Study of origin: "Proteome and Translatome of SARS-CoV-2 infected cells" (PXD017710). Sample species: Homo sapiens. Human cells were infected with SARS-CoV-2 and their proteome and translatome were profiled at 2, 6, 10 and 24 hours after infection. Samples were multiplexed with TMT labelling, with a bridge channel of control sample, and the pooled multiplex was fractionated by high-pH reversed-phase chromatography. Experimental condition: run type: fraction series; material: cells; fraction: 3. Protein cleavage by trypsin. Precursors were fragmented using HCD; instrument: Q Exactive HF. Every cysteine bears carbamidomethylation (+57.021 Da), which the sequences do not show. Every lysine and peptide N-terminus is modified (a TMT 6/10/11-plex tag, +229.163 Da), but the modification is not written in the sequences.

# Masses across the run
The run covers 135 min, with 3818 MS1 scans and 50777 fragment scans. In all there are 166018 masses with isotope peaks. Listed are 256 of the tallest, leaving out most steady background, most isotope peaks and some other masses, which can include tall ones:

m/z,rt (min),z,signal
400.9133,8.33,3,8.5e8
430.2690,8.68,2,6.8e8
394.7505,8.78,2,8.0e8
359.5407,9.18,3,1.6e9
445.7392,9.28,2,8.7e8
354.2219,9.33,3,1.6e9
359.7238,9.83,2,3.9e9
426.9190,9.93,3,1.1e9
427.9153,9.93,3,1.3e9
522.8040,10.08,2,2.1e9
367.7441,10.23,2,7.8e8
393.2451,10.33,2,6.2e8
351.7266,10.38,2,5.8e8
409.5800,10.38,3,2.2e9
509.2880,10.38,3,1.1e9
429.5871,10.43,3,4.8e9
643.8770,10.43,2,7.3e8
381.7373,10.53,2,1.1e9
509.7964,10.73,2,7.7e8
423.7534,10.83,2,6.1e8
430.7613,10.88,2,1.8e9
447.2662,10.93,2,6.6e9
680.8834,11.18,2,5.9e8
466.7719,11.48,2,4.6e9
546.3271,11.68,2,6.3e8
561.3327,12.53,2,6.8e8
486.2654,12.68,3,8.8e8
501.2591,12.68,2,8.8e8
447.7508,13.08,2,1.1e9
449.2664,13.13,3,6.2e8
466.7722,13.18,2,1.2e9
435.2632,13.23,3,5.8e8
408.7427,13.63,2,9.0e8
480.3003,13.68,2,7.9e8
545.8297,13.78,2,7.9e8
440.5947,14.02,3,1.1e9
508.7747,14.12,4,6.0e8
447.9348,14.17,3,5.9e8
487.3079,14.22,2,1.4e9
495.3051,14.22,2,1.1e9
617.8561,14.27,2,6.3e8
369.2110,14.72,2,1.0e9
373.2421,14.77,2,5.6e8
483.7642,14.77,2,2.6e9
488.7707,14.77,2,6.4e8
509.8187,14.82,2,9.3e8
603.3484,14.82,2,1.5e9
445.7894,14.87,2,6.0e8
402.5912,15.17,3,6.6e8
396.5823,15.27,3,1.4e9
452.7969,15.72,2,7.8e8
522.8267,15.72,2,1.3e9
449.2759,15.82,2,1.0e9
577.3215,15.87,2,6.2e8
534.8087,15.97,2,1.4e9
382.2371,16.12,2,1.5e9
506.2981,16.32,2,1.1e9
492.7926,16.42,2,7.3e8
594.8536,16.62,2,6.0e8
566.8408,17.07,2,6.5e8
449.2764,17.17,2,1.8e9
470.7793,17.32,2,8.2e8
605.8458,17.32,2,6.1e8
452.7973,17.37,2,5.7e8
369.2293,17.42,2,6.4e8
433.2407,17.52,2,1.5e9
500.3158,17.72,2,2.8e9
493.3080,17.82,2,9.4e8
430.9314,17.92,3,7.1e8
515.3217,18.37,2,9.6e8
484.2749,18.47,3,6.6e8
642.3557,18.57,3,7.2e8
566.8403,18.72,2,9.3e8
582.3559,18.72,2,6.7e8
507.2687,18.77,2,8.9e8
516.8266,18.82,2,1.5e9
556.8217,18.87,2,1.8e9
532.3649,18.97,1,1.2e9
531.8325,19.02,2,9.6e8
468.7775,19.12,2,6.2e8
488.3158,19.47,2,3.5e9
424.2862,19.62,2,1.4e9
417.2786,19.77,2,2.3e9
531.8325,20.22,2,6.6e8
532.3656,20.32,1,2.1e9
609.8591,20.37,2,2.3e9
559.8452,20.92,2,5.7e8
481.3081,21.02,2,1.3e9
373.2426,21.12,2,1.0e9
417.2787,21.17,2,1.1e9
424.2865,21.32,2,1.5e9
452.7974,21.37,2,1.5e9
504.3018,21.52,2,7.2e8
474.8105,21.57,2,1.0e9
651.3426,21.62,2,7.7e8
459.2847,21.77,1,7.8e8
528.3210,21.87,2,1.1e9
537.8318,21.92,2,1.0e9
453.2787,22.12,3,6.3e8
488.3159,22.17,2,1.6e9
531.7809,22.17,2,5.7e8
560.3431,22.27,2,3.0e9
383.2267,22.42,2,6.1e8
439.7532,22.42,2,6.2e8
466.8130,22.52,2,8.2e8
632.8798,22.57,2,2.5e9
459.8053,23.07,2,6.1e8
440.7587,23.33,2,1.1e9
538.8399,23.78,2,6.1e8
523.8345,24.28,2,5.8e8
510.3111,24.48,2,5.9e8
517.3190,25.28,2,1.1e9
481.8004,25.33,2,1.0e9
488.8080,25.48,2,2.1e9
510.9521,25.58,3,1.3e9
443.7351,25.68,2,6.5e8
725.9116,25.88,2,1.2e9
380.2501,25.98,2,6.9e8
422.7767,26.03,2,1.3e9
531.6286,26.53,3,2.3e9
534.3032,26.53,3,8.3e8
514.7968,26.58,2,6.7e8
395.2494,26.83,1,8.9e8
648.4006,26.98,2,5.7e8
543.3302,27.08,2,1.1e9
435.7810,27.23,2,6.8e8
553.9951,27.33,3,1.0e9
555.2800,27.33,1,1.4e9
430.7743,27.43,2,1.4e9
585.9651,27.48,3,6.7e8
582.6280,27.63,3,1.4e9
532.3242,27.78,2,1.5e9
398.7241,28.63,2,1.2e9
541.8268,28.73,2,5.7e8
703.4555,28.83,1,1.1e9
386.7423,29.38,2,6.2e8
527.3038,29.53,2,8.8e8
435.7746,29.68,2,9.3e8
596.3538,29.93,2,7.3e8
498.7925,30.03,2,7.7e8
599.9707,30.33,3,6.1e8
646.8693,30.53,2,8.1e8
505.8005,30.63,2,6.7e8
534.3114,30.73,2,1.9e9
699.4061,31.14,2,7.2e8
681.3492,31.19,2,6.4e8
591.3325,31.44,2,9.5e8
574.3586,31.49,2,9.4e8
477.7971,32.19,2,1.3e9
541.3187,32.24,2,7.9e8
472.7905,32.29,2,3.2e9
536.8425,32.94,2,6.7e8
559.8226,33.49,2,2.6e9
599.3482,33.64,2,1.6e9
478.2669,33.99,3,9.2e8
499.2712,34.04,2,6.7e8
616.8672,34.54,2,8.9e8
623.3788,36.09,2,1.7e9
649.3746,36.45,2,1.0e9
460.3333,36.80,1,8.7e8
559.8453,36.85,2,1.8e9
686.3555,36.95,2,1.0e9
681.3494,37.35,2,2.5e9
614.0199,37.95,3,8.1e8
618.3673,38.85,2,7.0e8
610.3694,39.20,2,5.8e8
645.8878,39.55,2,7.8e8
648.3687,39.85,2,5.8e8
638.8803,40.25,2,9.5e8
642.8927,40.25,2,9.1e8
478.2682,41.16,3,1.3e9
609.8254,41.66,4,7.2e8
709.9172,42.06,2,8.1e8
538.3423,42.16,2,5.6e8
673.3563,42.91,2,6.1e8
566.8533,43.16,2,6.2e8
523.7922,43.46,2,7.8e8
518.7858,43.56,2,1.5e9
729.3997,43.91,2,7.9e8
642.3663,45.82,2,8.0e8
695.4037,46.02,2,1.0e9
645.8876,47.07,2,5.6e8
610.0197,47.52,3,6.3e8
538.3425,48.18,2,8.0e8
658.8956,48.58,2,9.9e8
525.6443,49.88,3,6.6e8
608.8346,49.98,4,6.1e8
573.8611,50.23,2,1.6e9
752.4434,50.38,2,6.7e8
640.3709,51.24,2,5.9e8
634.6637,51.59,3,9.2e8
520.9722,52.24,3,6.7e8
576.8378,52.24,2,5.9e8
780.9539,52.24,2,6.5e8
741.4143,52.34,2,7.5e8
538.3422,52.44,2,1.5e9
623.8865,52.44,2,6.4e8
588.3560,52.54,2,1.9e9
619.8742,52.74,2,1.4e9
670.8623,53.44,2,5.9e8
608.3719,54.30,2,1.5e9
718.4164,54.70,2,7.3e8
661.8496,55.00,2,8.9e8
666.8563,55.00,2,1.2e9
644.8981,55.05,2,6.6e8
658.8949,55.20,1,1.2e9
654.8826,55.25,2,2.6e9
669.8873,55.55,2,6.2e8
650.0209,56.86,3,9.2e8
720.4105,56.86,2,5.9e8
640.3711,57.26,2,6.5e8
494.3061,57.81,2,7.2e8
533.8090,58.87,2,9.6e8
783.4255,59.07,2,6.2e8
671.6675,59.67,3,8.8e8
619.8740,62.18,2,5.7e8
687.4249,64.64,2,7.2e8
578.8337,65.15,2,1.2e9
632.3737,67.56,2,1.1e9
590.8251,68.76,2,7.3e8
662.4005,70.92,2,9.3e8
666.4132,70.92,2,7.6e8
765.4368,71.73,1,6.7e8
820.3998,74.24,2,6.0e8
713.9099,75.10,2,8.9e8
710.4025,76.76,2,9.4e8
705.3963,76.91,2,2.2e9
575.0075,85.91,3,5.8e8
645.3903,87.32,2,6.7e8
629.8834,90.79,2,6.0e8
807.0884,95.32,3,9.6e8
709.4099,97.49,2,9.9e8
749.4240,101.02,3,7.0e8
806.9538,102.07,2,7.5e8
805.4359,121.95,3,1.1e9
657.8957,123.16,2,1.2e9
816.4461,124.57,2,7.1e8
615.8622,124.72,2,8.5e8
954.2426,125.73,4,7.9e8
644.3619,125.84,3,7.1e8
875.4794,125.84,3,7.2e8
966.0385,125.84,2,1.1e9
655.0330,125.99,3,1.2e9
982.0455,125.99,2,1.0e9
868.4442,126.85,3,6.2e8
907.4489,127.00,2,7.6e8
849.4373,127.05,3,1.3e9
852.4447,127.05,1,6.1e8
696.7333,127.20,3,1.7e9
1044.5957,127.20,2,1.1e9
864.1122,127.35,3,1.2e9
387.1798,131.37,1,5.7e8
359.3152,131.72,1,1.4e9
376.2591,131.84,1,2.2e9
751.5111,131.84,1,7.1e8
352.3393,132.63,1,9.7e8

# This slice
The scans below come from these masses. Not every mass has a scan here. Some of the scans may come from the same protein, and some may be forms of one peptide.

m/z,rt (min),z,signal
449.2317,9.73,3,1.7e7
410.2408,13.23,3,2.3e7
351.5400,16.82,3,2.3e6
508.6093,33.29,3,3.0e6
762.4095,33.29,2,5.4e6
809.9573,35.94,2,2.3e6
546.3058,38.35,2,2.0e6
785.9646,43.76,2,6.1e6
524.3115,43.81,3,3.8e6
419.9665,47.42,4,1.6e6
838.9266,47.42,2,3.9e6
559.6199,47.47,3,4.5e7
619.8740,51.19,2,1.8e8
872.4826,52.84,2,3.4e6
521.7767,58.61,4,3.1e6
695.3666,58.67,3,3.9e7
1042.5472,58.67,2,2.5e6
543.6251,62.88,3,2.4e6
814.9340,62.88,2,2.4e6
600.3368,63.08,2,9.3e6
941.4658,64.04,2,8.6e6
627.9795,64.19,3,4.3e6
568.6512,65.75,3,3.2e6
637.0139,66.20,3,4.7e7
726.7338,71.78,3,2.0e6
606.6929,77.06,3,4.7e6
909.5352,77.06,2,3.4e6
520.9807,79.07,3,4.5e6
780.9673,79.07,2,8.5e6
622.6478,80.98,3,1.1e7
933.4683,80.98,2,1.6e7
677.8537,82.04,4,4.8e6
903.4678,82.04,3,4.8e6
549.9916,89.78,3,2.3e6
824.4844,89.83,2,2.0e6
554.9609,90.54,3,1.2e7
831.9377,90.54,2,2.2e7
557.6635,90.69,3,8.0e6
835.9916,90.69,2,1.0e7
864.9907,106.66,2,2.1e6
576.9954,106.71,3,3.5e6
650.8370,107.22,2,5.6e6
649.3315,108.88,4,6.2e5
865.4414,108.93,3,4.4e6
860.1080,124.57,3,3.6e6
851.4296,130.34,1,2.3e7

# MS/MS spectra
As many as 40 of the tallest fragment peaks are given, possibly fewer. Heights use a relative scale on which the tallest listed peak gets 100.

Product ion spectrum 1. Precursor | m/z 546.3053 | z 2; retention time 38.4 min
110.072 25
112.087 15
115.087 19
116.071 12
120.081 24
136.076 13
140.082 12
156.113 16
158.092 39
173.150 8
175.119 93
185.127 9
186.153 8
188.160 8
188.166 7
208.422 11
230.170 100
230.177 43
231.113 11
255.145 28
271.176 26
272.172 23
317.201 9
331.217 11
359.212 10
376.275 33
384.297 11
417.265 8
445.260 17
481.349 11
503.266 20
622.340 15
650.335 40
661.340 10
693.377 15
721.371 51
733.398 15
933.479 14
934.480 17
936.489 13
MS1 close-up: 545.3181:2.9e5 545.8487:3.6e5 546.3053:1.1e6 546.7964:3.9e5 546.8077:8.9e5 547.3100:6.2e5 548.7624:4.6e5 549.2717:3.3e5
Top hit: EGSFAVPR
ID confidence: very strong, 99%
Source protein: Rho GTPase-activating protein 28 (ARHGAP28, Q9P2N2)
Peak annotations: Imm-R-NH3 at 112.087 | Imm-F at 120.081 | y1-NH3+ at 158.092 | y1+ at 175.119 | whole tag at 230.170 | y2-NH3+ at 255.145 | y2+ at 272.172 | a1+ at 331.217 | b1+ at 359.212 | b3+ at 503.266 | a4+ at 622.340 | b4+ at 650.335 | a5+ at 693.377 | b5+ at 721.371 | y7+ at 733.398

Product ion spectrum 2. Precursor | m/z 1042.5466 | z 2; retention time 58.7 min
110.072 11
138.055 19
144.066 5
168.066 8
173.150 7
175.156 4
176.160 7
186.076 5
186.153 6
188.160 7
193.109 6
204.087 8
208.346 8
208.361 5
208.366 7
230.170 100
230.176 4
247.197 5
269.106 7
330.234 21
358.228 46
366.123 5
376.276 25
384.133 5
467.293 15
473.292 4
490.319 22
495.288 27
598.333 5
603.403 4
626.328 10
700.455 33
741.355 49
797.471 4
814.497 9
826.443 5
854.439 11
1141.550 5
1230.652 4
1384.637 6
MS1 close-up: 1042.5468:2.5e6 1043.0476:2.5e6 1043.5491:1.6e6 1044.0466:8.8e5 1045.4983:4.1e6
Top hit: QHMDITGEENPLNK
ID confidence: very strong, 99%
Source protein: Aminopeptidase B (RNPEP, Q9H4A4)
Peak annotations: Imm-H at 110.072 | whole tag at 230.170 | int(HM) at 269.106 | a1+ at 330.234 | b1+ at 358.228 | y1+ at 376.276 | int(HMD) at 384.133 | a2+ at 467.293 | y2-NH3+ at 473.292 | y2+ at 490.319 | b2+ at 495.288 | a3+ at 598.333 | y3+ at 603.403 | b3+ at 626.328 | y4+ at 700.455 | b4+ at 741.355 | y5-NH3+ at 797.471 | y5+ at 814.497 | a5+ at 826.443 | b5+ at 854.439 | b8+ at 1141.550 | y9+ at 1230.652 | b10+ at 1384.637

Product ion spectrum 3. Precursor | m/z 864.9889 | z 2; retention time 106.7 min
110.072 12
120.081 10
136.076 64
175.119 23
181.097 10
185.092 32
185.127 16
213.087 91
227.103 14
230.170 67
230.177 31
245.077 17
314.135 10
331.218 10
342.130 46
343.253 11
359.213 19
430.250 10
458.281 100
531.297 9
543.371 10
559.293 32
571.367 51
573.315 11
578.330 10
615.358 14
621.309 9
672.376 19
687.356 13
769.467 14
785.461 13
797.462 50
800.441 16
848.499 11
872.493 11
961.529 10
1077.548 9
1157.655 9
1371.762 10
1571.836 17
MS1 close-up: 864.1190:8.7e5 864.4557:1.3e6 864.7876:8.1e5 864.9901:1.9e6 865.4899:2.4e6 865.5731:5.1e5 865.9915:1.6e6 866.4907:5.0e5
Top hit: EAEILSLEGAIAQR
ID confidence: very strong, 99%
Source protein: E3 ubiquitin-protein ligase TRIM56 (TRIM56, Q9BRZ2)
Peak annotations: y1+ at 175.119 | whole tag at 230.170 | a1+ at 331.218 | b1+ at 359.213 | b2+ at 430.250 | a3+ at 531.297 | b3+ at 559.293 | y6+ at 615.358 | b4+ at 672.376 | b5+ at 785.461 | b6+ at 872.493

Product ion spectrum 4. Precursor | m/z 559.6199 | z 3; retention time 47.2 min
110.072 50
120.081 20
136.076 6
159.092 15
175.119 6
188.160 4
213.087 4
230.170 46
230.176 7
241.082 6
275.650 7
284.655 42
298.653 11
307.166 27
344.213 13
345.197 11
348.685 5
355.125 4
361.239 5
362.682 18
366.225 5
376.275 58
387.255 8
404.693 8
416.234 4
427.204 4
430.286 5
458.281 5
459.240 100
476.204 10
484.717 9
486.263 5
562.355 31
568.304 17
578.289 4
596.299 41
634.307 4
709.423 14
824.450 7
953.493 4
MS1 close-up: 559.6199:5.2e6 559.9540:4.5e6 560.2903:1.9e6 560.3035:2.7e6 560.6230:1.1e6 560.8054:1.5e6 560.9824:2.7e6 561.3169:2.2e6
Top hit: NDHQEDFWK
ID confidence: very strong, 99%
Source protein: Aminopeptidase B (RNPEP, Q9H4A4)
Peak annotations: Imm-H at 110.072 | Imm-F at 120.081 | Imm-W at 159.092 | whole tag at 230.170 | b3++ at 298.653 | b1+ at 344.213 | b4++ at 362.682 | y1+ at 376.275 | b5++ at 427.204 | b2+ at 459.240 | b6-NH3++ at 476.204 | b6++ at 484.717 | y2+ at 562.355 | a3+ at 568.304 | b3-H2O+ at 578.289 | b3+ at 596.299 | y3+ at 709.423 | y4+ at 824.450 | y5+ at 953.493

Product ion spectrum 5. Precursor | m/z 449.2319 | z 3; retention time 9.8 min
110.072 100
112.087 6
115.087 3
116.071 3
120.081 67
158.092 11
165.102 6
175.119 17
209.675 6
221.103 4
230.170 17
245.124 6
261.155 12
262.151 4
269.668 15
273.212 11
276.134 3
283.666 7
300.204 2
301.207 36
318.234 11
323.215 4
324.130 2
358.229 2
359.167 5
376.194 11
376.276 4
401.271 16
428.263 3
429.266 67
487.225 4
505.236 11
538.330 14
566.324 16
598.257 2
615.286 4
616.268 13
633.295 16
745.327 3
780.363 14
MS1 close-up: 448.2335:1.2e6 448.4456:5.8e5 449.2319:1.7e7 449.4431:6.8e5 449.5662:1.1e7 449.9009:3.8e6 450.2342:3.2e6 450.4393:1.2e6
Top hit: AQHFQENSR
ID confidence: very strong, 99%
Source protein: Propionyl-CoA carboxylase alpha chain, mitochondrial (PCCA, P05165)
Peak annotations: Imm-H at 110.072 | Imm-R-NH3 at 112.087 | Imm-F at 120.081 | y1-NH3+ at 158.092 | y1+ at 175.119 | whole tag at 230.170 | y2-NH3+ at 245.124 | y2+ at 262.151 | a1+ at 273.212 | int(FQ) at 276.134 | b3++ at 283.666 | b1+ at 301.207 | y3-NH3+ at 359.167 | y3+ at 376.194 | a2+ at 401.271 | b2+ at 429.266 | y4-H2O+ at 487.225 | y4+ at 505.236 | a3+ at 538.330 | b3+ at 566.324 | y5-H2O+ at 615.286 | y5-NH3+ at 616.268 | y5+ at 633.295 | y6+ at 780.363

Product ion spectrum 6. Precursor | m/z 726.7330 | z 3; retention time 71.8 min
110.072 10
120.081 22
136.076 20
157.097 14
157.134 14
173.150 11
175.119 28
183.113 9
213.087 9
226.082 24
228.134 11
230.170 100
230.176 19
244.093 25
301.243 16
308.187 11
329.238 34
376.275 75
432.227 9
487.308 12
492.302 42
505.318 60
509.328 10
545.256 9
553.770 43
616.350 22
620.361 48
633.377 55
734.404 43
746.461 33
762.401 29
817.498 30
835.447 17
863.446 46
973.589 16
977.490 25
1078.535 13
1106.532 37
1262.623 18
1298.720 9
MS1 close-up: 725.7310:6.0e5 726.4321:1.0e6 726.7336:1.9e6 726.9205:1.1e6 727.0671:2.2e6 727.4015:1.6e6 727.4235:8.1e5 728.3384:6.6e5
Top hit: VYQNENEVGVAIQEK
ID confidence: very strong, 99%
Source protein: Aldo-keto reductase family 1 member B1 (AKR1B1, P15121)
Peak annotations: Imm-Y at 136.076 | int(VG) at 157.097 | int(NE-H2O) at 226.082 | int(GVA) at 228.134 | whole tag at 230.170 | int(NE) at 244.093 | a1+ at 301.243 | y3-H2O++ at 308.187 | b1+ at 329.238 | y1+ at 376.275 | y2-H2O+ at 487.308 | b2+ at 492.302 | y2+ at 505.318 | y3-NH3+ at 616.350 | b3+ at 620.361 | y3+ at 633.377 | b4+ at 734.404 | y4+ at 746.461 | y5+ at 817.498 | a5+ at 835.447 | b5+ at 863.446 | y7+ at 973.589 | b6+ at 977.490 | a7+ at 1078.535 | b7+ at 1106.532 | b9+ at 1262.623 | y10-NH3+ at 1298.720

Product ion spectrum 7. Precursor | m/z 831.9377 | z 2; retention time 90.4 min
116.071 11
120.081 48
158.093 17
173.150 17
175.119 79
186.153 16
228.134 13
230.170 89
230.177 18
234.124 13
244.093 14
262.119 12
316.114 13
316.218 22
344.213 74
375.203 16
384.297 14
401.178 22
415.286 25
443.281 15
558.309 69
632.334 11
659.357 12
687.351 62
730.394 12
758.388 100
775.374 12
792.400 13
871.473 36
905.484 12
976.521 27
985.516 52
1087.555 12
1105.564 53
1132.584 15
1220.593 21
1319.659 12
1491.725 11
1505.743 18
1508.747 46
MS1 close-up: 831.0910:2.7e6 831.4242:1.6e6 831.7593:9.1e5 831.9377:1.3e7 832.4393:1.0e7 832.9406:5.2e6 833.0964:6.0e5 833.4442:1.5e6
Top hit: NVDEAINFINER
ID confidence: very strong, 99%
Source protein: Aldehyde dehydrogenase family 3 member A2 (ALDH3A2, P51648)
Peak annotations: Imm-F at 120.081 | y1-NH3+ at 158.093 | y1+ at 175.119 | int(IN) at 228.134 | whole tag at 230.170 | int(NF-CO) at 234.124 | int(NE) at 244.093 | int(NF) at 262.119 | int(DEA) at 316.114 | a1+ at 316.218 | b1+ at 344.213 | int(INF) at 375.203 | y3-NH3+ at 401.178 | a2+ at 415.286 | b2+ at 443.281 | b3+ at 558.309 | a4+ at 659.357 | b4+ at 687.351 | a5+ at 730.394 | b5+ at 758.388 | y6-NH3+ at 775.374 | y6+ at 792.400 | b6+ at 871.473 | y7+ at 905.484 | y8+ at 976.521 | b7+ at 985.516 | y9-H2O+ at 1087.555 | y9+ at 1105.564 | b8+ at 1132.584 | y10+ at 1220.593 | y11+ at 1319.659

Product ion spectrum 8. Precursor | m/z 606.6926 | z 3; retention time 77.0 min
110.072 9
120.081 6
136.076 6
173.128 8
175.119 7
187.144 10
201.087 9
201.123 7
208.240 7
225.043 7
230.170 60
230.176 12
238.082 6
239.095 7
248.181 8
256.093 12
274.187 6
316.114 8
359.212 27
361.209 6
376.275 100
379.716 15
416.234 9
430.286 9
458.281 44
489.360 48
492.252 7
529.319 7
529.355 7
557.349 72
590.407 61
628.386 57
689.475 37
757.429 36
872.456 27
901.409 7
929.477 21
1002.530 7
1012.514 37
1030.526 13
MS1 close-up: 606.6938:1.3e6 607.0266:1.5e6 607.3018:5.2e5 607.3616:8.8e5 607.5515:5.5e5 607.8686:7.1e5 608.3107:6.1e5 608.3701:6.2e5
Top hit: EVVAEDGTVVTIK
ID confidence: very strong, 99%
Source protein: Kelch domain-containing protein 4 (KLHDC4, Q8TBB5)
Peak annotations: int(TV-CO) at 173.128 | int(AE) at 201.087 | int(TV) at 201.123 | whole tag at 230.170 | int(AED) at 316.114 | b1+ at 359.212 | y1+ at 376.275 | a2+ at 430.286 | b2+ at 458.281 | y2+ at 489.360 | a3+ at 529.355 | b3+ at 557.349 | y3+ at 590.407 | b4+ at 628.386 | y4+ at 689.475 | b5+ at 757.429 | b6+ at 872.456 | b7+ at 929.477 | a8+ at 1002.530 | b8-H2O+ at 1012.514 | b8+ at 1030.526

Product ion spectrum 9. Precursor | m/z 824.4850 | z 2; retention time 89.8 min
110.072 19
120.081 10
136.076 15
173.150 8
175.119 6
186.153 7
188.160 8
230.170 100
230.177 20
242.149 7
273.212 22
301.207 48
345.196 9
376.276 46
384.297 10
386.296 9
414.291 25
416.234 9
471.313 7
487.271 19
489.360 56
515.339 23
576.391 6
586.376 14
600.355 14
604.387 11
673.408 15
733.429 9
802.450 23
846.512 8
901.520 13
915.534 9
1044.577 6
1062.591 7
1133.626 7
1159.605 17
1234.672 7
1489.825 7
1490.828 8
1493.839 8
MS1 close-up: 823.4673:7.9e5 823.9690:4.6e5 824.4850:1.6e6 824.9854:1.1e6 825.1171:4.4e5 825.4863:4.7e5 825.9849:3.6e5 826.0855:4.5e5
Top hit: ALTASEIEDLK
ID confidence: very strong, 99%
Source protein: Hyaluronan mediated motility receptor (HMMR, O75330)
Peak annotations: whole tag at 230.170 | a1+ at 273.212 | b1+ at 301.207 | y1+ at 376.276 | a2+ at 386.296 | b2+ at 414.291 | y2+ at 489.360 | b3+ at 515.339 | b4+ at 586.376 | y3+ at 604.387 | b5+ at 673.408 | y4+ at 733.429 | b6+ at 802.450 | y5+ at 846.512 | b7+ at 915.534 | b8+ at 1044.577 | y7+ at 1062.591 | y8+ at 1133.626 | b9+ at 1159.605 | y9+ at 1234.672

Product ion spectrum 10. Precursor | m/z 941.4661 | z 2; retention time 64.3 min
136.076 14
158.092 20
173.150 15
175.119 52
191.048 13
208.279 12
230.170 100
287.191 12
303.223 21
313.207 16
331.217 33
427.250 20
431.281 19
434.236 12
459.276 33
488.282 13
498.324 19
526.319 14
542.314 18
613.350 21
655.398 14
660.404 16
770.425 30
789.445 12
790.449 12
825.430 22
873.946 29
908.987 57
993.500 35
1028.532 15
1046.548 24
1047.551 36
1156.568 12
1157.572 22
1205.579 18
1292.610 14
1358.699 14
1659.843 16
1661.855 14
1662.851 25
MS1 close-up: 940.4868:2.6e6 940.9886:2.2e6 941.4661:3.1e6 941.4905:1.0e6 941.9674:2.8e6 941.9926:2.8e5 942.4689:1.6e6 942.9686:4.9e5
Top hit: M(+15.99)NVSPDVNYEELAR
ID confidence: strong, 90%
Source protein: 26S proteasome regulatory subunit 6A (PSMC3, P17980)
Peak annotations: Imm-Y at 136.076 | y1-NH3+ at 158.092 | y1+ at 175.119 | whole tag at 230.170 | b2-CH4SO+ at 427.250 | y4+ at 488.282 | b3-CH4SO+ at 526.319 | b4-CH4SO+ at 613.350 | b6-CH4SO+ at 825.430 | y8+ at 993.500 | y10+ at 1205.579 | y11+ at 1292.610
Likely co-fragmented peptide: TQM(+15.99)LDQEELLASTR/2 at m/z 940.49, with y4+ at 434.236 | b2+ at 459.276 | y6+ at 660.404 | y7+ at 789.445 | y9+ at 1046.548

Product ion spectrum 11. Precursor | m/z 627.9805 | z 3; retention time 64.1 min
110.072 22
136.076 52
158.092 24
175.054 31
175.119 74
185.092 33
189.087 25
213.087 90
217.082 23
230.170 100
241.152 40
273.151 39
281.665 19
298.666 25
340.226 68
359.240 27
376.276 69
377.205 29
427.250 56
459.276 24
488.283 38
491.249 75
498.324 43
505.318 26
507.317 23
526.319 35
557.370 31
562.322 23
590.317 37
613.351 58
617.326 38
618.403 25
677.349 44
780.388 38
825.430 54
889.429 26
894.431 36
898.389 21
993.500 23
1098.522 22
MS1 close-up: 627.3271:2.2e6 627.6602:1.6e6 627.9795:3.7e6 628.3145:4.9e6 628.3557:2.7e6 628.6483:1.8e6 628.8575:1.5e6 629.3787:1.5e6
Same neutral mass as scan 10, at another charge and at about the same time. Shared peaks include that scan's y1+, y4+ and y8+.
Top hit: M(+15.99)NVSPDVNYEELAR
ID confidence: very strong, 99%
Source protein: 26S proteasome regulatory subunit 6A (PSMC3, P17980)
Peak annotations: Imm-Y at 136.076 | y1-NH3+ at 158.092 | y1+ at 175.119 | whole tag at 230.170 | y3+ at 359.240 | b1+ at 377.205 | b2-CH4SO+ at 427.250 | y4+ at 488.283 | b2+ at 491.249 | b3-CH4SO+ at 526.319 | a3+ at 562.322 | b3+ at 590.317 | b4-CH4SO+ at 613.351 | y5+ at 617.326 | b4+ at 677.349 | y6+ at 780.388 | b6-CH4SO+ at 825.430 | b6+ at 889.429 | y7+ at 894.431 | y8+ at 993.500

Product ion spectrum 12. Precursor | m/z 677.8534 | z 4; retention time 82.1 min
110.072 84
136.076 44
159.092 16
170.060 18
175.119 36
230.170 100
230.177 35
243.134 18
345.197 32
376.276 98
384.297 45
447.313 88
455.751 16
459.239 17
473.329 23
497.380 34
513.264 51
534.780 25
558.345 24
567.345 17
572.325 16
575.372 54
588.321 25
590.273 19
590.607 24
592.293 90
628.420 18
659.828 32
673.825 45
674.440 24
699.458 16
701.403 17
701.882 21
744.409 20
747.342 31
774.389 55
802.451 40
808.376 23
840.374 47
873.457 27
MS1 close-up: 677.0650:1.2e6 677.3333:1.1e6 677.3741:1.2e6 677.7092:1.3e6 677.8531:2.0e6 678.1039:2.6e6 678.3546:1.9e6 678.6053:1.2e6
Top hit: GATELTHEDYM(+15.99)EGILEVQAK
ID confidence: very strong, 99%
Source protein: 26S proteasome regulatory subunit 6A (PSMC3, P17980)
Peak annotations: Imm-H at 110.072 | Imm-Y at 136.076 | whole tag at 230.170 | int(EL) at 243.134 | y1+ at 376.276 | y2+ at 447.313 | b8++ at 534.780 | y3-NH3+ at 558.345 | y3+ at 575.372 | b4+ at 588.321 | b9++ at 592.293 | b10++ at 673.825 | y4+ at 674.440 | b5+ at 701.403 | b11++ at 747.342 | b6+ at 802.451 | b13++ at 840.374

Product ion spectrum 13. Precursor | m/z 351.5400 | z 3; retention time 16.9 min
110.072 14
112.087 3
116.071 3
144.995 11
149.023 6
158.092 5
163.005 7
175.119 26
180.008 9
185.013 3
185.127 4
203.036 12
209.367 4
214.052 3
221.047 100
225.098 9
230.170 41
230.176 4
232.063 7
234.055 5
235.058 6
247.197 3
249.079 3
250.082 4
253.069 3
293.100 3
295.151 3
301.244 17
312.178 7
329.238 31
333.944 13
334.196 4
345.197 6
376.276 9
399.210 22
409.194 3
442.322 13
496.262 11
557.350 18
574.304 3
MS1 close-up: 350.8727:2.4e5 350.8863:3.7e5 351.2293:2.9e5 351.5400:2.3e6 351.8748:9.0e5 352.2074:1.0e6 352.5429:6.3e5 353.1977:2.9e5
Top hit: VLDPSHR
ID confidence: very strong, 99%
Source protein: Tyrosine-protein kinase JAK1 (JAK1, P23458)
Peak annotations: Imm-H at 110.072 | Imm-R-NH3 at 112.087 | y1-NH3+ at 158.092 | y1+ at 175.119 | whole tag at 230.170 | y2-NH3+ at 295.151 | a1+ at 301.244 | y2+ at 312.178 | b1+ at 329.238 | y3+ at 399.210 | b2+ at 442.322 | y4+ at 496.262 | b3+ at 557.350

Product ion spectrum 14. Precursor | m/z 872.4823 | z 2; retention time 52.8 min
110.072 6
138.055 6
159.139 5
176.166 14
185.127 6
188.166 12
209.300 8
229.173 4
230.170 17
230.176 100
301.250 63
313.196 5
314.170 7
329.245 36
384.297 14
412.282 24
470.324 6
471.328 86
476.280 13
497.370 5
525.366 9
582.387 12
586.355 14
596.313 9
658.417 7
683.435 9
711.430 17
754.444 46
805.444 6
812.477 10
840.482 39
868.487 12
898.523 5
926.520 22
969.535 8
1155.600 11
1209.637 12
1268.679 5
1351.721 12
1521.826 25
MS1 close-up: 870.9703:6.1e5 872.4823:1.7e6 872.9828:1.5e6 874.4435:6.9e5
Top hit: unassigned

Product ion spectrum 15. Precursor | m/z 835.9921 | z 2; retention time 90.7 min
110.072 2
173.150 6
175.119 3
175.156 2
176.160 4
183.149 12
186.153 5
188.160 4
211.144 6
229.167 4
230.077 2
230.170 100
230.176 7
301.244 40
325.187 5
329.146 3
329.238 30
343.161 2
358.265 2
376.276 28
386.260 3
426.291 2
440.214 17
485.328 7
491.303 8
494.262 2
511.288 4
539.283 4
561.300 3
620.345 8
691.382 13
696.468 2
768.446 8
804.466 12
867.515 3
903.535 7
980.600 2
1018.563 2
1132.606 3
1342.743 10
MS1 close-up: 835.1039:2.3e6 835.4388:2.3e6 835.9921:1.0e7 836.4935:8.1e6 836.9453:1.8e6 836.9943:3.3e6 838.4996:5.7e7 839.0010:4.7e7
Top hit: VPINDVLAEDK
ID confidence: very strong, 99%
Source protein: Small ribosomal subunit protein mS22 (MRPS22, P82650)
Peak annotations: int(PI-CO) at 183.149 | int(PI) at 211.144 | int(ND) at 230.077 | whole tag at 230.170 | a1+ at 301.244 | int(PIN) at 325.187 | int(NDV) at 329.146 | b1+ at 329.238 | int(IND) at 343.161 | y1-H2O+ at 358.265 | y1+ at 376.276 | b2+ at 426.291 | int(PIND) at 440.214 | y2+ at 491.303 | int(PINDV) at 539.283 | y3+ at 620.345 | y4+ at 691.382 | b5+ at 768.446 | y5+ at 804.466 | b6+ at 867.515 | y6+ at 903.535 | b7+ at 980.600 | y7+ at 1018.563 | y8+ at 1132.606 | y10+ at 1342.743

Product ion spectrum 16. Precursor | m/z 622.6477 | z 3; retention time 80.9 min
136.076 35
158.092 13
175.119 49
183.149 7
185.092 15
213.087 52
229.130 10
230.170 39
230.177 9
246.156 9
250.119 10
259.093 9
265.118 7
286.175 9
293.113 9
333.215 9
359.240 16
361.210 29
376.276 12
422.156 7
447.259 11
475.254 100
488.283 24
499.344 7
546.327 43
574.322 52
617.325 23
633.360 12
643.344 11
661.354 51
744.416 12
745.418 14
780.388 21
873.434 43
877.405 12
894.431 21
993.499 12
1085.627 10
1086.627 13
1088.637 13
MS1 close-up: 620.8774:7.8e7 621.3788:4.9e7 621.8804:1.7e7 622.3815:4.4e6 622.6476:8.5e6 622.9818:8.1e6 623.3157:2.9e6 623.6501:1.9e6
Relative to scan 10, this peptide measures about 16.00 Da lighter. Recurring here: that scan's y1+, y4+ and y8+.
Top hit: MNVSPDVNYEELAR
ID confidence: very strong, 99%
Source protein: 26S proteasome regulatory subunit 6A (PSMC3, P17980)
Peak annotations: Imm-Y at 136.076 | y1-NH3+ at 158.092 | y1+ at 175.119 | int(SP) at 185.092 | int(PD) at 213.087 | y2-NH3+ at 229.130 | whole tag at 230.170 | y2+ at 246.156 | int(EE) at 259.093 | int(YE-CO) at 265.118 | int(YE) at 293.113 | a1+ at 333.215 | y3+ at 359.240 | b1+ at 361.210 | int(YEE) at 422.156 | a2+ at 447.259 | b2+ at 475.254 | y4+ at 488.283 | a3+ at 546.327 | b3+ at 574.322 | y5+ at 617.325 | a4+ at 633.360 | b4-H2O+ at 643.344 | b4+ at 661.354 | y6+ at 780.388 | b6+ at 873.434 | y7-NH3+ at 877.405 | y7+ at 894.431 | y8+ at 993.499

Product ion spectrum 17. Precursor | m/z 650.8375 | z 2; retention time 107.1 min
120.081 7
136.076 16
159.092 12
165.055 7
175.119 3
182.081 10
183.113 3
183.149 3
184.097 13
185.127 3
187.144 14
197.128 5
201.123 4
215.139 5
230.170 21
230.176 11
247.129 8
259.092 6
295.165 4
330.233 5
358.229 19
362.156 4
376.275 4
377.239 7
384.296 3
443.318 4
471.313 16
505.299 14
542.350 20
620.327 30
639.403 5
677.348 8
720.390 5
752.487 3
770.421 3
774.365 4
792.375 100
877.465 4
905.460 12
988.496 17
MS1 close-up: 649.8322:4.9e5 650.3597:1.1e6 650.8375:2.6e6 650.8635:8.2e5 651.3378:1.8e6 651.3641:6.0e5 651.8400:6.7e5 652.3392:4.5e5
Top hit: not identified

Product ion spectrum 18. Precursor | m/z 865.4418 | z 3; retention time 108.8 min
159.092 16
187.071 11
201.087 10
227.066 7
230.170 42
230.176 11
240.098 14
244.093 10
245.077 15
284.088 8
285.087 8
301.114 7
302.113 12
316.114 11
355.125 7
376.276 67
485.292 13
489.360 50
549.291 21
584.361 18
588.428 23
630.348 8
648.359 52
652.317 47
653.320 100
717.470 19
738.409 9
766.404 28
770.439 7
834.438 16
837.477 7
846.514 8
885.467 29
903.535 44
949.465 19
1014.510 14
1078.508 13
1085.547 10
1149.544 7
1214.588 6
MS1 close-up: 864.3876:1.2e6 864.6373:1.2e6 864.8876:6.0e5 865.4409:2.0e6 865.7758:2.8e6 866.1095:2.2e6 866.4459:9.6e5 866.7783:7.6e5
Top hit: M(+15.99)ATVWDEAEQDGIGEEVLK
ID confidence: very strong, 99%
Source protein: 26S proteasome regulatory subunit 6A (PSMC3, P17980)
Peak annotations: Imm-W at 159.092 | int(GE) at 187.071 | int(EA) at 201.087 | int(DE-H2O) at 227.066 | whole tag at 230.170 | int(QD) at 244.093 | int(DE) at 245.077 | int(QDG) at 301.114 | int(WD) at 302.113 | int(DEA) at 316.114 | y1+ at 376.276 | b3-CH4SO+ at 485.292 | y2+ at 489.360 | b3+ at 549.291 | b4-CH4SO+ at 584.361 | y3+ at 588.428 | b4-H2O+ at 630.348 | b4+ at 648.359 | y4+ at 717.470 | b5-CH4SO+ at 770.439 | b5+ at 834.438 | y5+ at 846.514 | b6-CH4SO+ at 885.467 | y6+ at 903.535 | b6+ at 949.465 | y16-H2O++ at 1014.510 | b7+ at 1078.508 | b8-CH4SO+ at 1085.547 | b8+ at 1149.544 | b9-CH4SO+ at 1214.588

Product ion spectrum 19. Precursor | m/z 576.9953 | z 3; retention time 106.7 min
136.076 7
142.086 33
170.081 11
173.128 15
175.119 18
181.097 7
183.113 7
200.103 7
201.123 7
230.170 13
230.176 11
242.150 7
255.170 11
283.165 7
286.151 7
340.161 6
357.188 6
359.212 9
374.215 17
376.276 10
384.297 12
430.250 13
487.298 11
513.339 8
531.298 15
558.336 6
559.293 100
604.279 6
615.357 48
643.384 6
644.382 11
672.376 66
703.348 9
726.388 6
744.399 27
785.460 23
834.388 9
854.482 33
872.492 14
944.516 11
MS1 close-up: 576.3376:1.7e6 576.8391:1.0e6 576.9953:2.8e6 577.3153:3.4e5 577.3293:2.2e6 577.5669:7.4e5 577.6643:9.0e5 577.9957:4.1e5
Same neutral mass as scan 3, at another charge and at about the same time. Recurring here: that scan's b1+, b2+, b3+, b4+, b5+, b6+, y1+ and y6+.
Top hit: EAEILSLEGAIAQR
ID confidence: very strong, 99%
Source protein: E3 ubiquitin-protein ligase TRIM56 (TRIM56, Q9BRZ2)
Peak annotations: int(LS-CO) at 173.128 | y1+ at 175.119 | int(LS-H2O) at 183.113 | int(AQ) at 200.103 | int(LS) at 201.123 | whole tag at 230.170 | int(GAI) at 242.150 | y2-NH3+ at 286.151 | y3-NH3+ at 357.188 | b1+ at 359.212 | y3+ at 374.215 | b2+ at 430.250 | y4+ at 487.298 | a3+ at 531.298 | y5+ at 558.336 | b3+ at 559.293 | y6+ at 615.357 | a4+ at 644.382 | b4+ at 672.376 | y7-H2O+ at 726.388 | y7+ at 744.399 | b5+ at 785.460 | b6-H2O+ at 854.482 | b6+ at 872.492 | y9+ at 944.516

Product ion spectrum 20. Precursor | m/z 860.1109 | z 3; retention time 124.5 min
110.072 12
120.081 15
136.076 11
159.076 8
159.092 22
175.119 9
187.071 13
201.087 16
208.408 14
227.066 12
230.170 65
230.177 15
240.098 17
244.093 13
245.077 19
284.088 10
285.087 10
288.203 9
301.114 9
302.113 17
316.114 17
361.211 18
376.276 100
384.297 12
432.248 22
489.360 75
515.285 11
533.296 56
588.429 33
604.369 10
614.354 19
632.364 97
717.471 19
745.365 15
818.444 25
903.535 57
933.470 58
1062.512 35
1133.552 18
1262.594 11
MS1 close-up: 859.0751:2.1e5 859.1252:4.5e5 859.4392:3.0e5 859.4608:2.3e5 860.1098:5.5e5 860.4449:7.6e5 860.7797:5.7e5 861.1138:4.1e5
Compared with scan 18, the neutral mass is about 15.99 Da lighter. Recurring here: scan 18's y1+, y2+, y3+, y4+ and y6+. Moved by the same mass: that scan's b3+ to 533.296, b4+ to 632.364, b5+ to 818.444, b6+ to 933.470, b7+ to 1062.512.
Top hit: MATVWDEAEQDGIGEEVLK
ID confidence: very strong, 99%
Source protein: 26S proteasome regulatory subunit 6A (PSMC3, P17980)
Peak annotations: int(GE-CO) at 159.076 | Imm-W at 159.092 | int(GE) at 187.071 | int(EA) at 201.087 | int(DE-H2O) at 227.066 | whole tag at 230.170 | int(QD) at 244.093 | int(DE) at 245.077 | int(QDG) at 301.114 | int(WD) at 302.113 | int(DEA) at 316.114 | b1+ at 361.211 | y1+ at 376.276 | b2+ at 432.248 | y2+ at 489.360 | b3-H2O+ at 515.285 | b3+ at 533.296 | y3+ at 588.429 | a4+ at 604.369 | b4-H2O+ at 614.354 | b4+ at 632.364 | y4+ at 717.471 | b5+ at 818.444 | y6+ at 903.535 | b6+ at 933.470 | b7+ at 1062.512 | b8+ at 1133.552 | b9+ at 1262.594

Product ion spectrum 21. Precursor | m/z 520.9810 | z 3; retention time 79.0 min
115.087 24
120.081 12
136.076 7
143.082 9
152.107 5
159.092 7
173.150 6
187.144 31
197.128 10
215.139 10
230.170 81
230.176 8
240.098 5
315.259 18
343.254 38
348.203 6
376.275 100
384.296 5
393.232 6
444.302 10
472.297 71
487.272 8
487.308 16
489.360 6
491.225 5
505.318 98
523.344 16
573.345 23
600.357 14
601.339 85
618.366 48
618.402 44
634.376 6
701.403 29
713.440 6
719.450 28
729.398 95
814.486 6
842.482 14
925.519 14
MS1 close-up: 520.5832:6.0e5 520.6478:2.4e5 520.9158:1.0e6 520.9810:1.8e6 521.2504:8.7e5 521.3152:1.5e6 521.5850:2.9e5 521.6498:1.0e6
Top hit: IEEQLTLEK
ID confidence: very strong, 99%
Source protein: Leukocyte elastase inhibitor (SERPINB1, P30740)
Peak annotations: int(LT-CO) at 187.144 | int(LT-H2O) at 197.128 | int(LT) at 215.139 | whole tag at 230.170 | a1+ at 315.259 | b1+ at 343.254 | y1+ at 376.275 | a2+ at 444.302 | b2+ at 472.297 | y2-H2O+ at 487.308 | y2+ at 505.318 | a3+ at 573.345 | b3+ at 601.339 | y3+ at 618.402 | a4+ at 701.403 | y4+ at 719.450 | b4+ at 729.398 | a5+ at 814.486 | b5+ at 842.482 | b6-H2O+ at 925.519

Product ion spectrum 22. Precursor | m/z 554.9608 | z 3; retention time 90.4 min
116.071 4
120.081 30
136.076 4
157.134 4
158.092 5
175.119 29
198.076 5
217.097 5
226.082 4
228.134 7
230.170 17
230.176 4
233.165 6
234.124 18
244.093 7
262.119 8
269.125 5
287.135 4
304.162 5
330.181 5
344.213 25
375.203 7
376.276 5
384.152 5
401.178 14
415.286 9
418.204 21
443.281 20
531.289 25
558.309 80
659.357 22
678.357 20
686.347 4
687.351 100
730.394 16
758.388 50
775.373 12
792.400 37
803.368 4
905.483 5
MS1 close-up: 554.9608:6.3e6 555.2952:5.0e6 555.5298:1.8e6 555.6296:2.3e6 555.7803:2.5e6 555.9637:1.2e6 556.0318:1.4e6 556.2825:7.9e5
Same neutral mass as scan 7, at another charge and at about the same time. The peaks in common include scan 7's b1+, b2+, b3+, b4+, b5+, y1+, y6+ and y7+.
Top hit: NVDEAINFINER
ID confidence: very strong, 99%
Source protein: Aldehyde dehydrogenase family 3 member A2 (ALDH3A2, P51648)
Peak annotations: Imm-F at 120.081 | y1-NH3+ at 158.092 | y1+ at 175.119 | int(NE-H2O) at 226.082 | int(IN) at 228.134 | whole tag at 230.170 | int(NF-CO) at 234.124 | int(NE) at 244.093 | int(NF) at 262.119 | y2-NH3+ at 287.135 | y2+ at 304.162 | b1+ at 344.213 | int(INF) at 375.203 | y3-NH3+ at 401.178 | a2+ at 415.286 | y3+ at 418.204 | b2+ at 443.281 | y4+ at 531.289 | b3+ at 558.309 | a4+ at 659.357 | y5+ at 678.357 | b4+ at 687.351 | a5+ at 730.394 | b5+ at 758.388 | y6-NH3+ at 775.373 | y6+ at 792.400 | y7+ at 905.483

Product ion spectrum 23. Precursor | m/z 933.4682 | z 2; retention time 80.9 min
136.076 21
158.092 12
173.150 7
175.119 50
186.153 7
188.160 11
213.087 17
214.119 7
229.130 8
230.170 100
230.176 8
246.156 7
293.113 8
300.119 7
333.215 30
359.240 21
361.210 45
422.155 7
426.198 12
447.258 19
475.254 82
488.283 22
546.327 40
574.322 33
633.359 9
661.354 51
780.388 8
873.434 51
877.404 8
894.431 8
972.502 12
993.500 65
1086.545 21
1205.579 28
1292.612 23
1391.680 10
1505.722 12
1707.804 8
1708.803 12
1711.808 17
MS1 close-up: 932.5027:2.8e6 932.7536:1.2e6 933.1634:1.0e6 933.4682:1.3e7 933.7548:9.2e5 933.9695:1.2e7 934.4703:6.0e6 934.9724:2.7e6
The same neutral mass as scan 16, in a different charge state and at about the same time. Recurring here: scan 16's b6+, y1+, y2+, y3+, y4+, y6+, y7+ and y8+.
Top hit: MNVSPDVNYEELAR
ID confidence: very strong, 99%
Source protein: 26S proteasome regulatory subunit 6A (PSMC3, P17980)
Peak annotations: Imm-Y at 136.076 | y1-NH3+ at 158.092 | y1+ at 175.119 | int(PD) at 213.087 | int(NV) at 214.119 | y2-NH3+ at 229.130 | whole tag at 230.170 | y2+ at 246.156 | int(YE) at 293.113 | int(SPD) at 300.119 | a1+ at 333.215 | y3+ at 359.240 | b1+ at 361.210 | int(YEE) at 422.155 | int(PDVN) at 426.198 | a2+ at 447.258 | b2+ at 475.254 | y4+ at 488.283 | a3+ at 546.327 | b3+ at 574.322 | a4+ at 633.359 | b4+ at 661.354 | y6+ at 780.388 | b6+ at 873.434 | y7-NH3+ at 877.404 | y7+ at 894.431 | b7+ at 972.502 | y8+ at 993.500 | b8+ at 1086.545 | y10+ at 1205.579 | y11+ at 1292.612 | y12+ at 1391.680 | y13+ at 1505.722

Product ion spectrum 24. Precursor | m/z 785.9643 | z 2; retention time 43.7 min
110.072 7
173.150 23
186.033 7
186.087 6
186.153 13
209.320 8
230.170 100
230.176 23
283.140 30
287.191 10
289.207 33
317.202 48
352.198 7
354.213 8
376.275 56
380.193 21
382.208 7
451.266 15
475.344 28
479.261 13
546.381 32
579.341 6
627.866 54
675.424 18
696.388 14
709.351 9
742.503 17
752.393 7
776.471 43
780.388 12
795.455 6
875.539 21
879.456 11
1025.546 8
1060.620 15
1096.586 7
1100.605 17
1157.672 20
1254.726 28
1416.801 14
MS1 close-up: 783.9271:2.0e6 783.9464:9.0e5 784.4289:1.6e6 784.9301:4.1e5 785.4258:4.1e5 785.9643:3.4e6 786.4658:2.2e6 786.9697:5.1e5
Top hit: SPPGQVTEAVK
ID confidence: very strong, 99%
Source protein: Aldo-keto reductase family 1 member B1 (AKR1B1, P15121)
Peak annotations: int(GQ) at 186.087 | whole tag at 230.170 | int(PGQ) at 283.140 | a1+ at 289.207 | b1+ at 317.202 | y1+ at 376.275 | int(PPGQ) at 380.193 | int(PGQV) at 382.208 | y2+ at 475.344 | int(PPGQV) at 479.261 | y3+ at 546.381 | y9++ at 579.341 | y10++ at 627.866 | y4+ at 675.424 | b5+ at 696.388 | y5+ at 776.471 | b6+ at 795.455 | y6+ at 875.539 | b8+ at 1025.546 | y8+ at 1060.620 | b9+ at 1096.586 | y9+ at 1157.672 | y10+ at 1254.726

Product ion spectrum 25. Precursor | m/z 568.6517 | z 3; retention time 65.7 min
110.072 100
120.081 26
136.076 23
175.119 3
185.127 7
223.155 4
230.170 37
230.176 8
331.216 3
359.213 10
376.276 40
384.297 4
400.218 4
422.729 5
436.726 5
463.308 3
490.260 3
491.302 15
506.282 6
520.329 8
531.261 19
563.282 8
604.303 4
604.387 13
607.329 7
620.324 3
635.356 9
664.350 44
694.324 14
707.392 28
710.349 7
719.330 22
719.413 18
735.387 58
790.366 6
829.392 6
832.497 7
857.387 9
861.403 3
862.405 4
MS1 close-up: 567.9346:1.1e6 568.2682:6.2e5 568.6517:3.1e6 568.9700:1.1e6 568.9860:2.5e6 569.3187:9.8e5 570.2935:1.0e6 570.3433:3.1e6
Top hit: EFTGAHIDIDK
ID confidence: very strong, 99%
Source protein: Ankyrin repeat domain-containing protein 17 (ANKRD17, O75179)
Peak annotations: Imm-H at 110.072 | Imm-F at 120.081 | whole tag at 230.170 | a1+ at 331.216 | b1+ at 359.213 | y1+ at 376.276 | b6++ at 436.726 | y2+ at 491.302 | b2+ at 506.282 | y3+ at 604.387 | b3+ at 607.329 | b4+ at 664.350 | a5+ at 707.392 | y4+ at 719.413 | b5+ at 735.387 | y5+ at 832.497

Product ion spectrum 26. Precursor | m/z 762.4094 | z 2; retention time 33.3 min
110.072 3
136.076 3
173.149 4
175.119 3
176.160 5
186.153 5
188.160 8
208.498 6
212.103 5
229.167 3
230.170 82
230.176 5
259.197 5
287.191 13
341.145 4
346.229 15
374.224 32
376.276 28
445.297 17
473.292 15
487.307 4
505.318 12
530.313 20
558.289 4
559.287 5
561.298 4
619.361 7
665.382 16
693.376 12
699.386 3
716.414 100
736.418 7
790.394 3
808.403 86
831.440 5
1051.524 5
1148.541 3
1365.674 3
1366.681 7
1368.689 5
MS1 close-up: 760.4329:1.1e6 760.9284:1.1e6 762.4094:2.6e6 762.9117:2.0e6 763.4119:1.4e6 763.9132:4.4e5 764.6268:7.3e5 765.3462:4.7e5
Top hit: GSVGYDPNEK
ID confidence: very strong, 99%
Source protein: Propionyl-CoA carboxylase alpha chain, mitochondrial (PCCA, P05165)
Peak annotations: Imm-Y at 136.076 | int(PN) at 212.103 | whole tag at 230.170 | a1+ at 259.197 | b1+ at 287.191 | int(PNE) at 341.145 | a2+ at 346.229 | b2+ at 374.224 | y1+ at 376.276 | a3+ at 445.297 | b3+ at 473.292 | y2-H2O+ at 487.307 | y2+ at 505.318 | b4+ at 530.313 | y3+ at 619.361 | a5+ at 665.382 | b5+ at 693.376 | y4-NH3+ at 699.386 | y4+ at 716.414 | b6-H2O+ at 790.394 | b6+ at 808.403 | y5+ at 831.440 | y7+ at 1051.524 | b9+ at 1148.541

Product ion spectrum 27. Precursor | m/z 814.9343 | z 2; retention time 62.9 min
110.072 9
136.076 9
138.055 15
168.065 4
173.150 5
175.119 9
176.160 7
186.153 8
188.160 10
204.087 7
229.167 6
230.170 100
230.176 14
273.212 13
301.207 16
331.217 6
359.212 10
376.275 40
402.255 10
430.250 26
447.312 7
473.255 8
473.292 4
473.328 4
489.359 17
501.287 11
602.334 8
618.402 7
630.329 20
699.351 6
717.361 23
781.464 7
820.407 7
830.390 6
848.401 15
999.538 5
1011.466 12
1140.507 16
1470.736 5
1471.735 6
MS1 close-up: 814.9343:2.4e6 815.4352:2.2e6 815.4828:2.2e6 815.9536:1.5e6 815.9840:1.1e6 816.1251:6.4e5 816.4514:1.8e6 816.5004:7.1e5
Top hit: ECTVEYELK
ID confidence: strong, 85%
Other possibilities: none of these - very weak, 15%
Source protein: Interleukin-13 receptor subunit alpha-2 (IL13RA2, Q14627)
Peak annotations: Imm-Y at 136.076 | whole tag at 230.170 | a1+ at 331.217 | b1+ at 359.212 | y1+ at 376.275 | y2+ at 489.359 | y3+ at 618.402 | y4+ at 781.464 | a5+ at 820.407 | b5-H2O+ at 830.390 | b5+ at 848.401 | b6+ at 1011.466 | b7+ at 1140.507

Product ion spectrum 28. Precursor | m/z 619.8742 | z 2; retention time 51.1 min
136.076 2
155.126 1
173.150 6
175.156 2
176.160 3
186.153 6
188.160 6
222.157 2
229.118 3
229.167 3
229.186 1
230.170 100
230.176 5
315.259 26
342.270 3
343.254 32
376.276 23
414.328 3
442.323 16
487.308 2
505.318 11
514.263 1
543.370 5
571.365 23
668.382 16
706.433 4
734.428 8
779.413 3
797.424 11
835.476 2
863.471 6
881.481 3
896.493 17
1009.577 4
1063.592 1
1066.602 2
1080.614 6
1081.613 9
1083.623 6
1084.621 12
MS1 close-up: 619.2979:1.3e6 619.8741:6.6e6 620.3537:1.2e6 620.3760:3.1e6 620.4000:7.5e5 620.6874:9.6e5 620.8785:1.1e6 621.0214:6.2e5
Top hit: not identified

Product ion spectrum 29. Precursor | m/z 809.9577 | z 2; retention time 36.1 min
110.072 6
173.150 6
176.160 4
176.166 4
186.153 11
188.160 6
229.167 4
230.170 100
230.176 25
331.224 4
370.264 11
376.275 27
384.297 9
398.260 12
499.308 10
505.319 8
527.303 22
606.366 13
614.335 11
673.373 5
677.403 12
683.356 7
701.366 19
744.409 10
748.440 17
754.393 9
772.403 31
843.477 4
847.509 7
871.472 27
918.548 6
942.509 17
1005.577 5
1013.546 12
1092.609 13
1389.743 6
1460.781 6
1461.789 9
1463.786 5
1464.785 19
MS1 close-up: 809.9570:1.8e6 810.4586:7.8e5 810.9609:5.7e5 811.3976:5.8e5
Top hit: PAESSAVAATEK
ID confidence: very strong, 99%
Source protein: NADH dehydrogenase [ubiquinone] 1 alpha subcomplex subunit 7 (NDUFA7, O95182)
Peak annotations: whole tag at 230.170 | a2+ at 370.264 | y1+ at 376.275 | b2+ at 398.260 | a3+ at 499.308 | y2+ at 505.319 | b3+ at 527.303 | y3+ at 606.366 | b4+ at 614.335 | a5+ at 673.373 | y4+ at 677.403 | b5-H2O+ at 683.356 | b5+ at 701.366 | a6+ at 744.409 | y5+ at 748.440 | b6-H2O+ at 754.393 | b6+ at 772.403 | a7+ at 843.477 | y6+ at 847.509 | b7+ at 871.472 | y7+ at 918.548 | b8+ at 942.509 | y8+ at 1005.577 | b9+ at 1013.546 | y9+ at 1092.609

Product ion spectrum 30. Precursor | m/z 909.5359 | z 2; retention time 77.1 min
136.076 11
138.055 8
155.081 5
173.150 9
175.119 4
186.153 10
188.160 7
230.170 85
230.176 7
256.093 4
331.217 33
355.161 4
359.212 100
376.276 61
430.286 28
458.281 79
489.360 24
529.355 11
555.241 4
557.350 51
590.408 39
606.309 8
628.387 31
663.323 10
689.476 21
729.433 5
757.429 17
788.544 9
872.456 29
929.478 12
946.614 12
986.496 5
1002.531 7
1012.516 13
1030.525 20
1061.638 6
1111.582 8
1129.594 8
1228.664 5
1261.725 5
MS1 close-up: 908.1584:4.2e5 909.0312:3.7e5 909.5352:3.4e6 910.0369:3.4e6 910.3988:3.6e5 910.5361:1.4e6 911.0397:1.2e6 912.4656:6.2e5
Same neutral mass as scan 8, in a different charge state and at about the same time. Recurring here: that scan's b5+, b6+, b7+, b8+, y1+, y2+, y3+ and y4+.
Top hit: EVVAEDGTVVTIK
ID confidence: very strong, 99%
Source protein: Kelch domain-containing protein 4 (KLHDC4, Q8TBB5)
Peak annotations: whole tag at 230.170 | a1+ at 331.217 | b1+ at 359.212 | y1+ at 376.276 | a2+ at 430.286 | b2+ at 458.281 | y2+ at 489.360 | a3+ at 529.355 | b3+ at 557.350 | y3+ at 590.408 | b4+ at 628.387 | y4+ at 689.476 | a5+ at 729.433 | b5+ at 757.429 | y5+ at 788.544 | b6+ at 872.456 | b7+ at 929.478 | y7+ at 946.614 | a8+ at 1002.531 | b8-H2O+ at 1012.516 | b8+ at 1030.525 | y8+ at 1061.638 | b9-H2O+ at 1111.582 | b9+ at 1129.594 | b10+ at 1228.664 | y10+ at 1261.725

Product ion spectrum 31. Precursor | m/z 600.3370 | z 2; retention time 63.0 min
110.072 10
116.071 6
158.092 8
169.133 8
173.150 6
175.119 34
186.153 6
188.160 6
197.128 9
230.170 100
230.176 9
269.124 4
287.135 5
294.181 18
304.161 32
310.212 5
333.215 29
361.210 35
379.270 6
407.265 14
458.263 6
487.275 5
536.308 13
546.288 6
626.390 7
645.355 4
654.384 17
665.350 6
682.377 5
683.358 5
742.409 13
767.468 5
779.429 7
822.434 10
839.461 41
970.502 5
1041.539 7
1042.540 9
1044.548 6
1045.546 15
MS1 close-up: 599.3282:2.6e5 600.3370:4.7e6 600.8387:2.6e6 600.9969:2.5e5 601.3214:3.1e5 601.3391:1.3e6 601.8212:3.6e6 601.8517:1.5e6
Top hit: MPPVLEER
ID confidence: very strong, 99%
Source protein: Small ribosomal subunit protein mS22 (MRPS22, P82650)
Peak annotations: y1-NH3+ at 158.092 | int(PV-CO) at 169.133 | y1+ at 175.119 | int(PV) at 197.128 | whole tag at 230.170 | y2-NH3+ at 287.135 | int(PPV) at 294.181 | y2+ at 304.161 | int(PVL) at 310.212 | a1+ at 333.215 | b1+ at 361.210 | int(PPVL) at 407.265 | b2+ at 458.263 | int(PPVLE) at 536.308 | y4+ at 546.288 | a4+ at 626.390 | y5+ at 645.355 | b4+ at 654.384 | int(PPVLEE) at 665.350 | y6+ at 742.409 | b5+ at 767.468 | y7-NH3+ at 822.434 | y7+ at 839.461

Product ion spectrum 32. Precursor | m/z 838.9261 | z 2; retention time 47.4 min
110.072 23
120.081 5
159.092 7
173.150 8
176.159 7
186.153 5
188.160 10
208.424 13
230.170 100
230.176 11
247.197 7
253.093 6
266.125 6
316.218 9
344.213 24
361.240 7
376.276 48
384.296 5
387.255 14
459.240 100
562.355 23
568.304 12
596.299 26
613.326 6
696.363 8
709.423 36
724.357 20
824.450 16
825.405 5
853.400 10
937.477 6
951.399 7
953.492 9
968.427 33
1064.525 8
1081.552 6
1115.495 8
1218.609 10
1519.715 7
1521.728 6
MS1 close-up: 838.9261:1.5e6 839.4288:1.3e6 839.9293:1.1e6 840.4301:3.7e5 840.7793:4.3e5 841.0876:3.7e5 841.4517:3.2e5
Same neutral mass as scan 4, at another charge and at about the same time. The peaks in common include that scan's b1+, b2+, b3+, y1+, y2+, y3+, y4+ and y5+.
Top hit: NDHQEDFWK
ID confidence: very strong, 99%
Source protein: Aminopeptidase B (RNPEP, Q9H4A4)
Peak annotations: Imm-H at 110.072 | Imm-F at 120.081 | Imm-W at 159.092 | whole tag at 230.170 | int(DH) at 253.093 | int(HQ) at 266.125 | a1+ at 316.218 | b1+ at 344.213 | y1+ at 376.276 | b2+ at 459.240 | y2+ at 562.355 | a3+ at 568.304 | b3+ at 596.299 | a4+ at 696.363 | y3+ at 709.423 | b4+ at 724.357 | y4+ at 824.450 | a5+ at 825.405 | b5+ at 853.400 | b6-NH3+ at 951.399 | y5+ at 953.492 | b6+ at 968.427 | y6-NH3+ at 1064.525 | y6+ at 1081.552 | b7+ at 1115.495 | y7+ at 1218.609

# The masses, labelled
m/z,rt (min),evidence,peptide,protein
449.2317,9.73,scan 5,AQHFQENSR,PCCA
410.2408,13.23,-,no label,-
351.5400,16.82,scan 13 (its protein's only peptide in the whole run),VLDPSHR,JAK1 (rests on one peptide)
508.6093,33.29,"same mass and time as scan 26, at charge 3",GSVGYDPNEK,PCCA
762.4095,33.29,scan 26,GSVGYDPNEK,PCCA
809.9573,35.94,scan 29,PAESSAVAATEK,NDUFA7
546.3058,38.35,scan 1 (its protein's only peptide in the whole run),EGSFAVPR,ARHGAP28 (rests on one peptide)
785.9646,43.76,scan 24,SPPGQVTEAVK,AKR1B1
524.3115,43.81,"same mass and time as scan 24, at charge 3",SPPGQVTEAVK,AKR1B1
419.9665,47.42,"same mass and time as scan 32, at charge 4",NDHQEDFWK,RNPEP
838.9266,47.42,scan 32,NDHQEDFWK,RNPEP
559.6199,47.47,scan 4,NDHQEDFWK,RNPEP
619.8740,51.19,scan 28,no label,-
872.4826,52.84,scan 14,no label,-
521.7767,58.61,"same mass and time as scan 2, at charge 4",QHMDITGEENPLNK,RNPEP
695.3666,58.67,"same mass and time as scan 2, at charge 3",QHMDITGEENPLNK,RNPEP
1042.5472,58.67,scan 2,QHMDITGEENPLNK,RNPEP
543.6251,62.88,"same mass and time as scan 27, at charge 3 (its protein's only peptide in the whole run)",ECTVEYELK,IL13RA2 (rests on one peptide)
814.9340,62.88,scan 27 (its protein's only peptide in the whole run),ECTVEYELK,IL13RA2 (rests on one peptide)
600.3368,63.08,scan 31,MPPVLEER,MRPS22
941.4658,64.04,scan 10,M(+15.99)NVSPDVNYEELAR,PSMC3
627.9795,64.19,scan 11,M(+15.99)NVSPDVNYEELAR,PSMC3
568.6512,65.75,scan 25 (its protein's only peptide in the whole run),EFTGAHIDIDK,ANKRD17 (rests on one peptide)
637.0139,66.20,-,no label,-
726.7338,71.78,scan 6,VYQNENEVGVAIQEK,AKR1B1
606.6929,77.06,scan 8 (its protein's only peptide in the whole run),EVVAEDGTVVTIK,KLHDC4 (rests on one peptide)
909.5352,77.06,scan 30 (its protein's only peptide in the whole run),EVVAEDGTVVTIK,KLHDC4 (rests on one peptide)
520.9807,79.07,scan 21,IEEQLTLEK,SERPINB1
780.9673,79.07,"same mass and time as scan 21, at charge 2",IEEQLTLEK,SERPINB1
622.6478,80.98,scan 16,MNVSPDVNYEELAR,PSMC3
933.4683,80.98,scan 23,MNVSPDVNYEELAR,PSMC3
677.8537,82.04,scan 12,GATELTHEDYM(+15.99)EGILEVQAK,PSMC3
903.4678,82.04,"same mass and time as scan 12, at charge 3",GATELTHEDYM(+15.99)EGILEVQAK,PSMC3
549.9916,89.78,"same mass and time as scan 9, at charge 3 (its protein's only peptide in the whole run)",ALTASEIEDLK,HMMR (rests on one peptide)
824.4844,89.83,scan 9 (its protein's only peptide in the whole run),ALTASEIEDLK,HMMR (rests on one peptide)
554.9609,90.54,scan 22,NVDEAINFINER,ALDH3A2
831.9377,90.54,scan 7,NVDEAINFINER,ALDH3A2
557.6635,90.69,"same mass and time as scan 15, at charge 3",VPINDVLAEDK,MRPS22
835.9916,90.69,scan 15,VPINDVLAEDK,MRPS22
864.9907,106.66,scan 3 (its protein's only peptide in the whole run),EAEILSLEGAIAQR,TRIM56 (rests on one peptide)
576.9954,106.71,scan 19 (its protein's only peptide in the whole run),EAEILSLEGAIAQR,TRIM56 (rests on one peptide)
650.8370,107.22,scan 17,no label,-
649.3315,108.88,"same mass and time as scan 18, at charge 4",M(+15.99)ATVWDEAEQDGIGEEVLK,PSMC3
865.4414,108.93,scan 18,M(+15.99)ATVWDEAEQDGIGEEVLK,PSMC3
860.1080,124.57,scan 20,MATVWDEAEQDGIGEEVLK,PSMC3
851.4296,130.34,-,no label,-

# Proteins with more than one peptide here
- Scans 2, 4 and 32: 2 peptides of Aminopeptidase B (RNPEP, Q9H4A4). These scans cover residues 381-394 and 582-590 of its 650 residues.
- Scans 5 and 26: 2 peptides of Propionyl-CoA carboxylase alpha chain, mitochondrial (PCCA, P05165). These scans cover residues 52-61 and 540-548 of its 728 residues.
- Scans 6 and 24: 2 peptides of Aldo-keto reductase family 1 member B1 (AKR1B1, P15121). These scans cover residues 23-33 and 48-62 of its 316 residues.
- Scans 10, 11, 12, 16, 18, 20 and 23: 3 peptides of 26S proteasome regulatory subunit 6A (PSMC3, P17980). These scans cover residues 17-35, 373-386 and 411-430 of its 439 residues.
- Scans 15 and 31: 2 peptides of Small ribosomal subunit protein mS22 (MRPS22, P82650). These scans cover residues 128-146 of its 360 residues.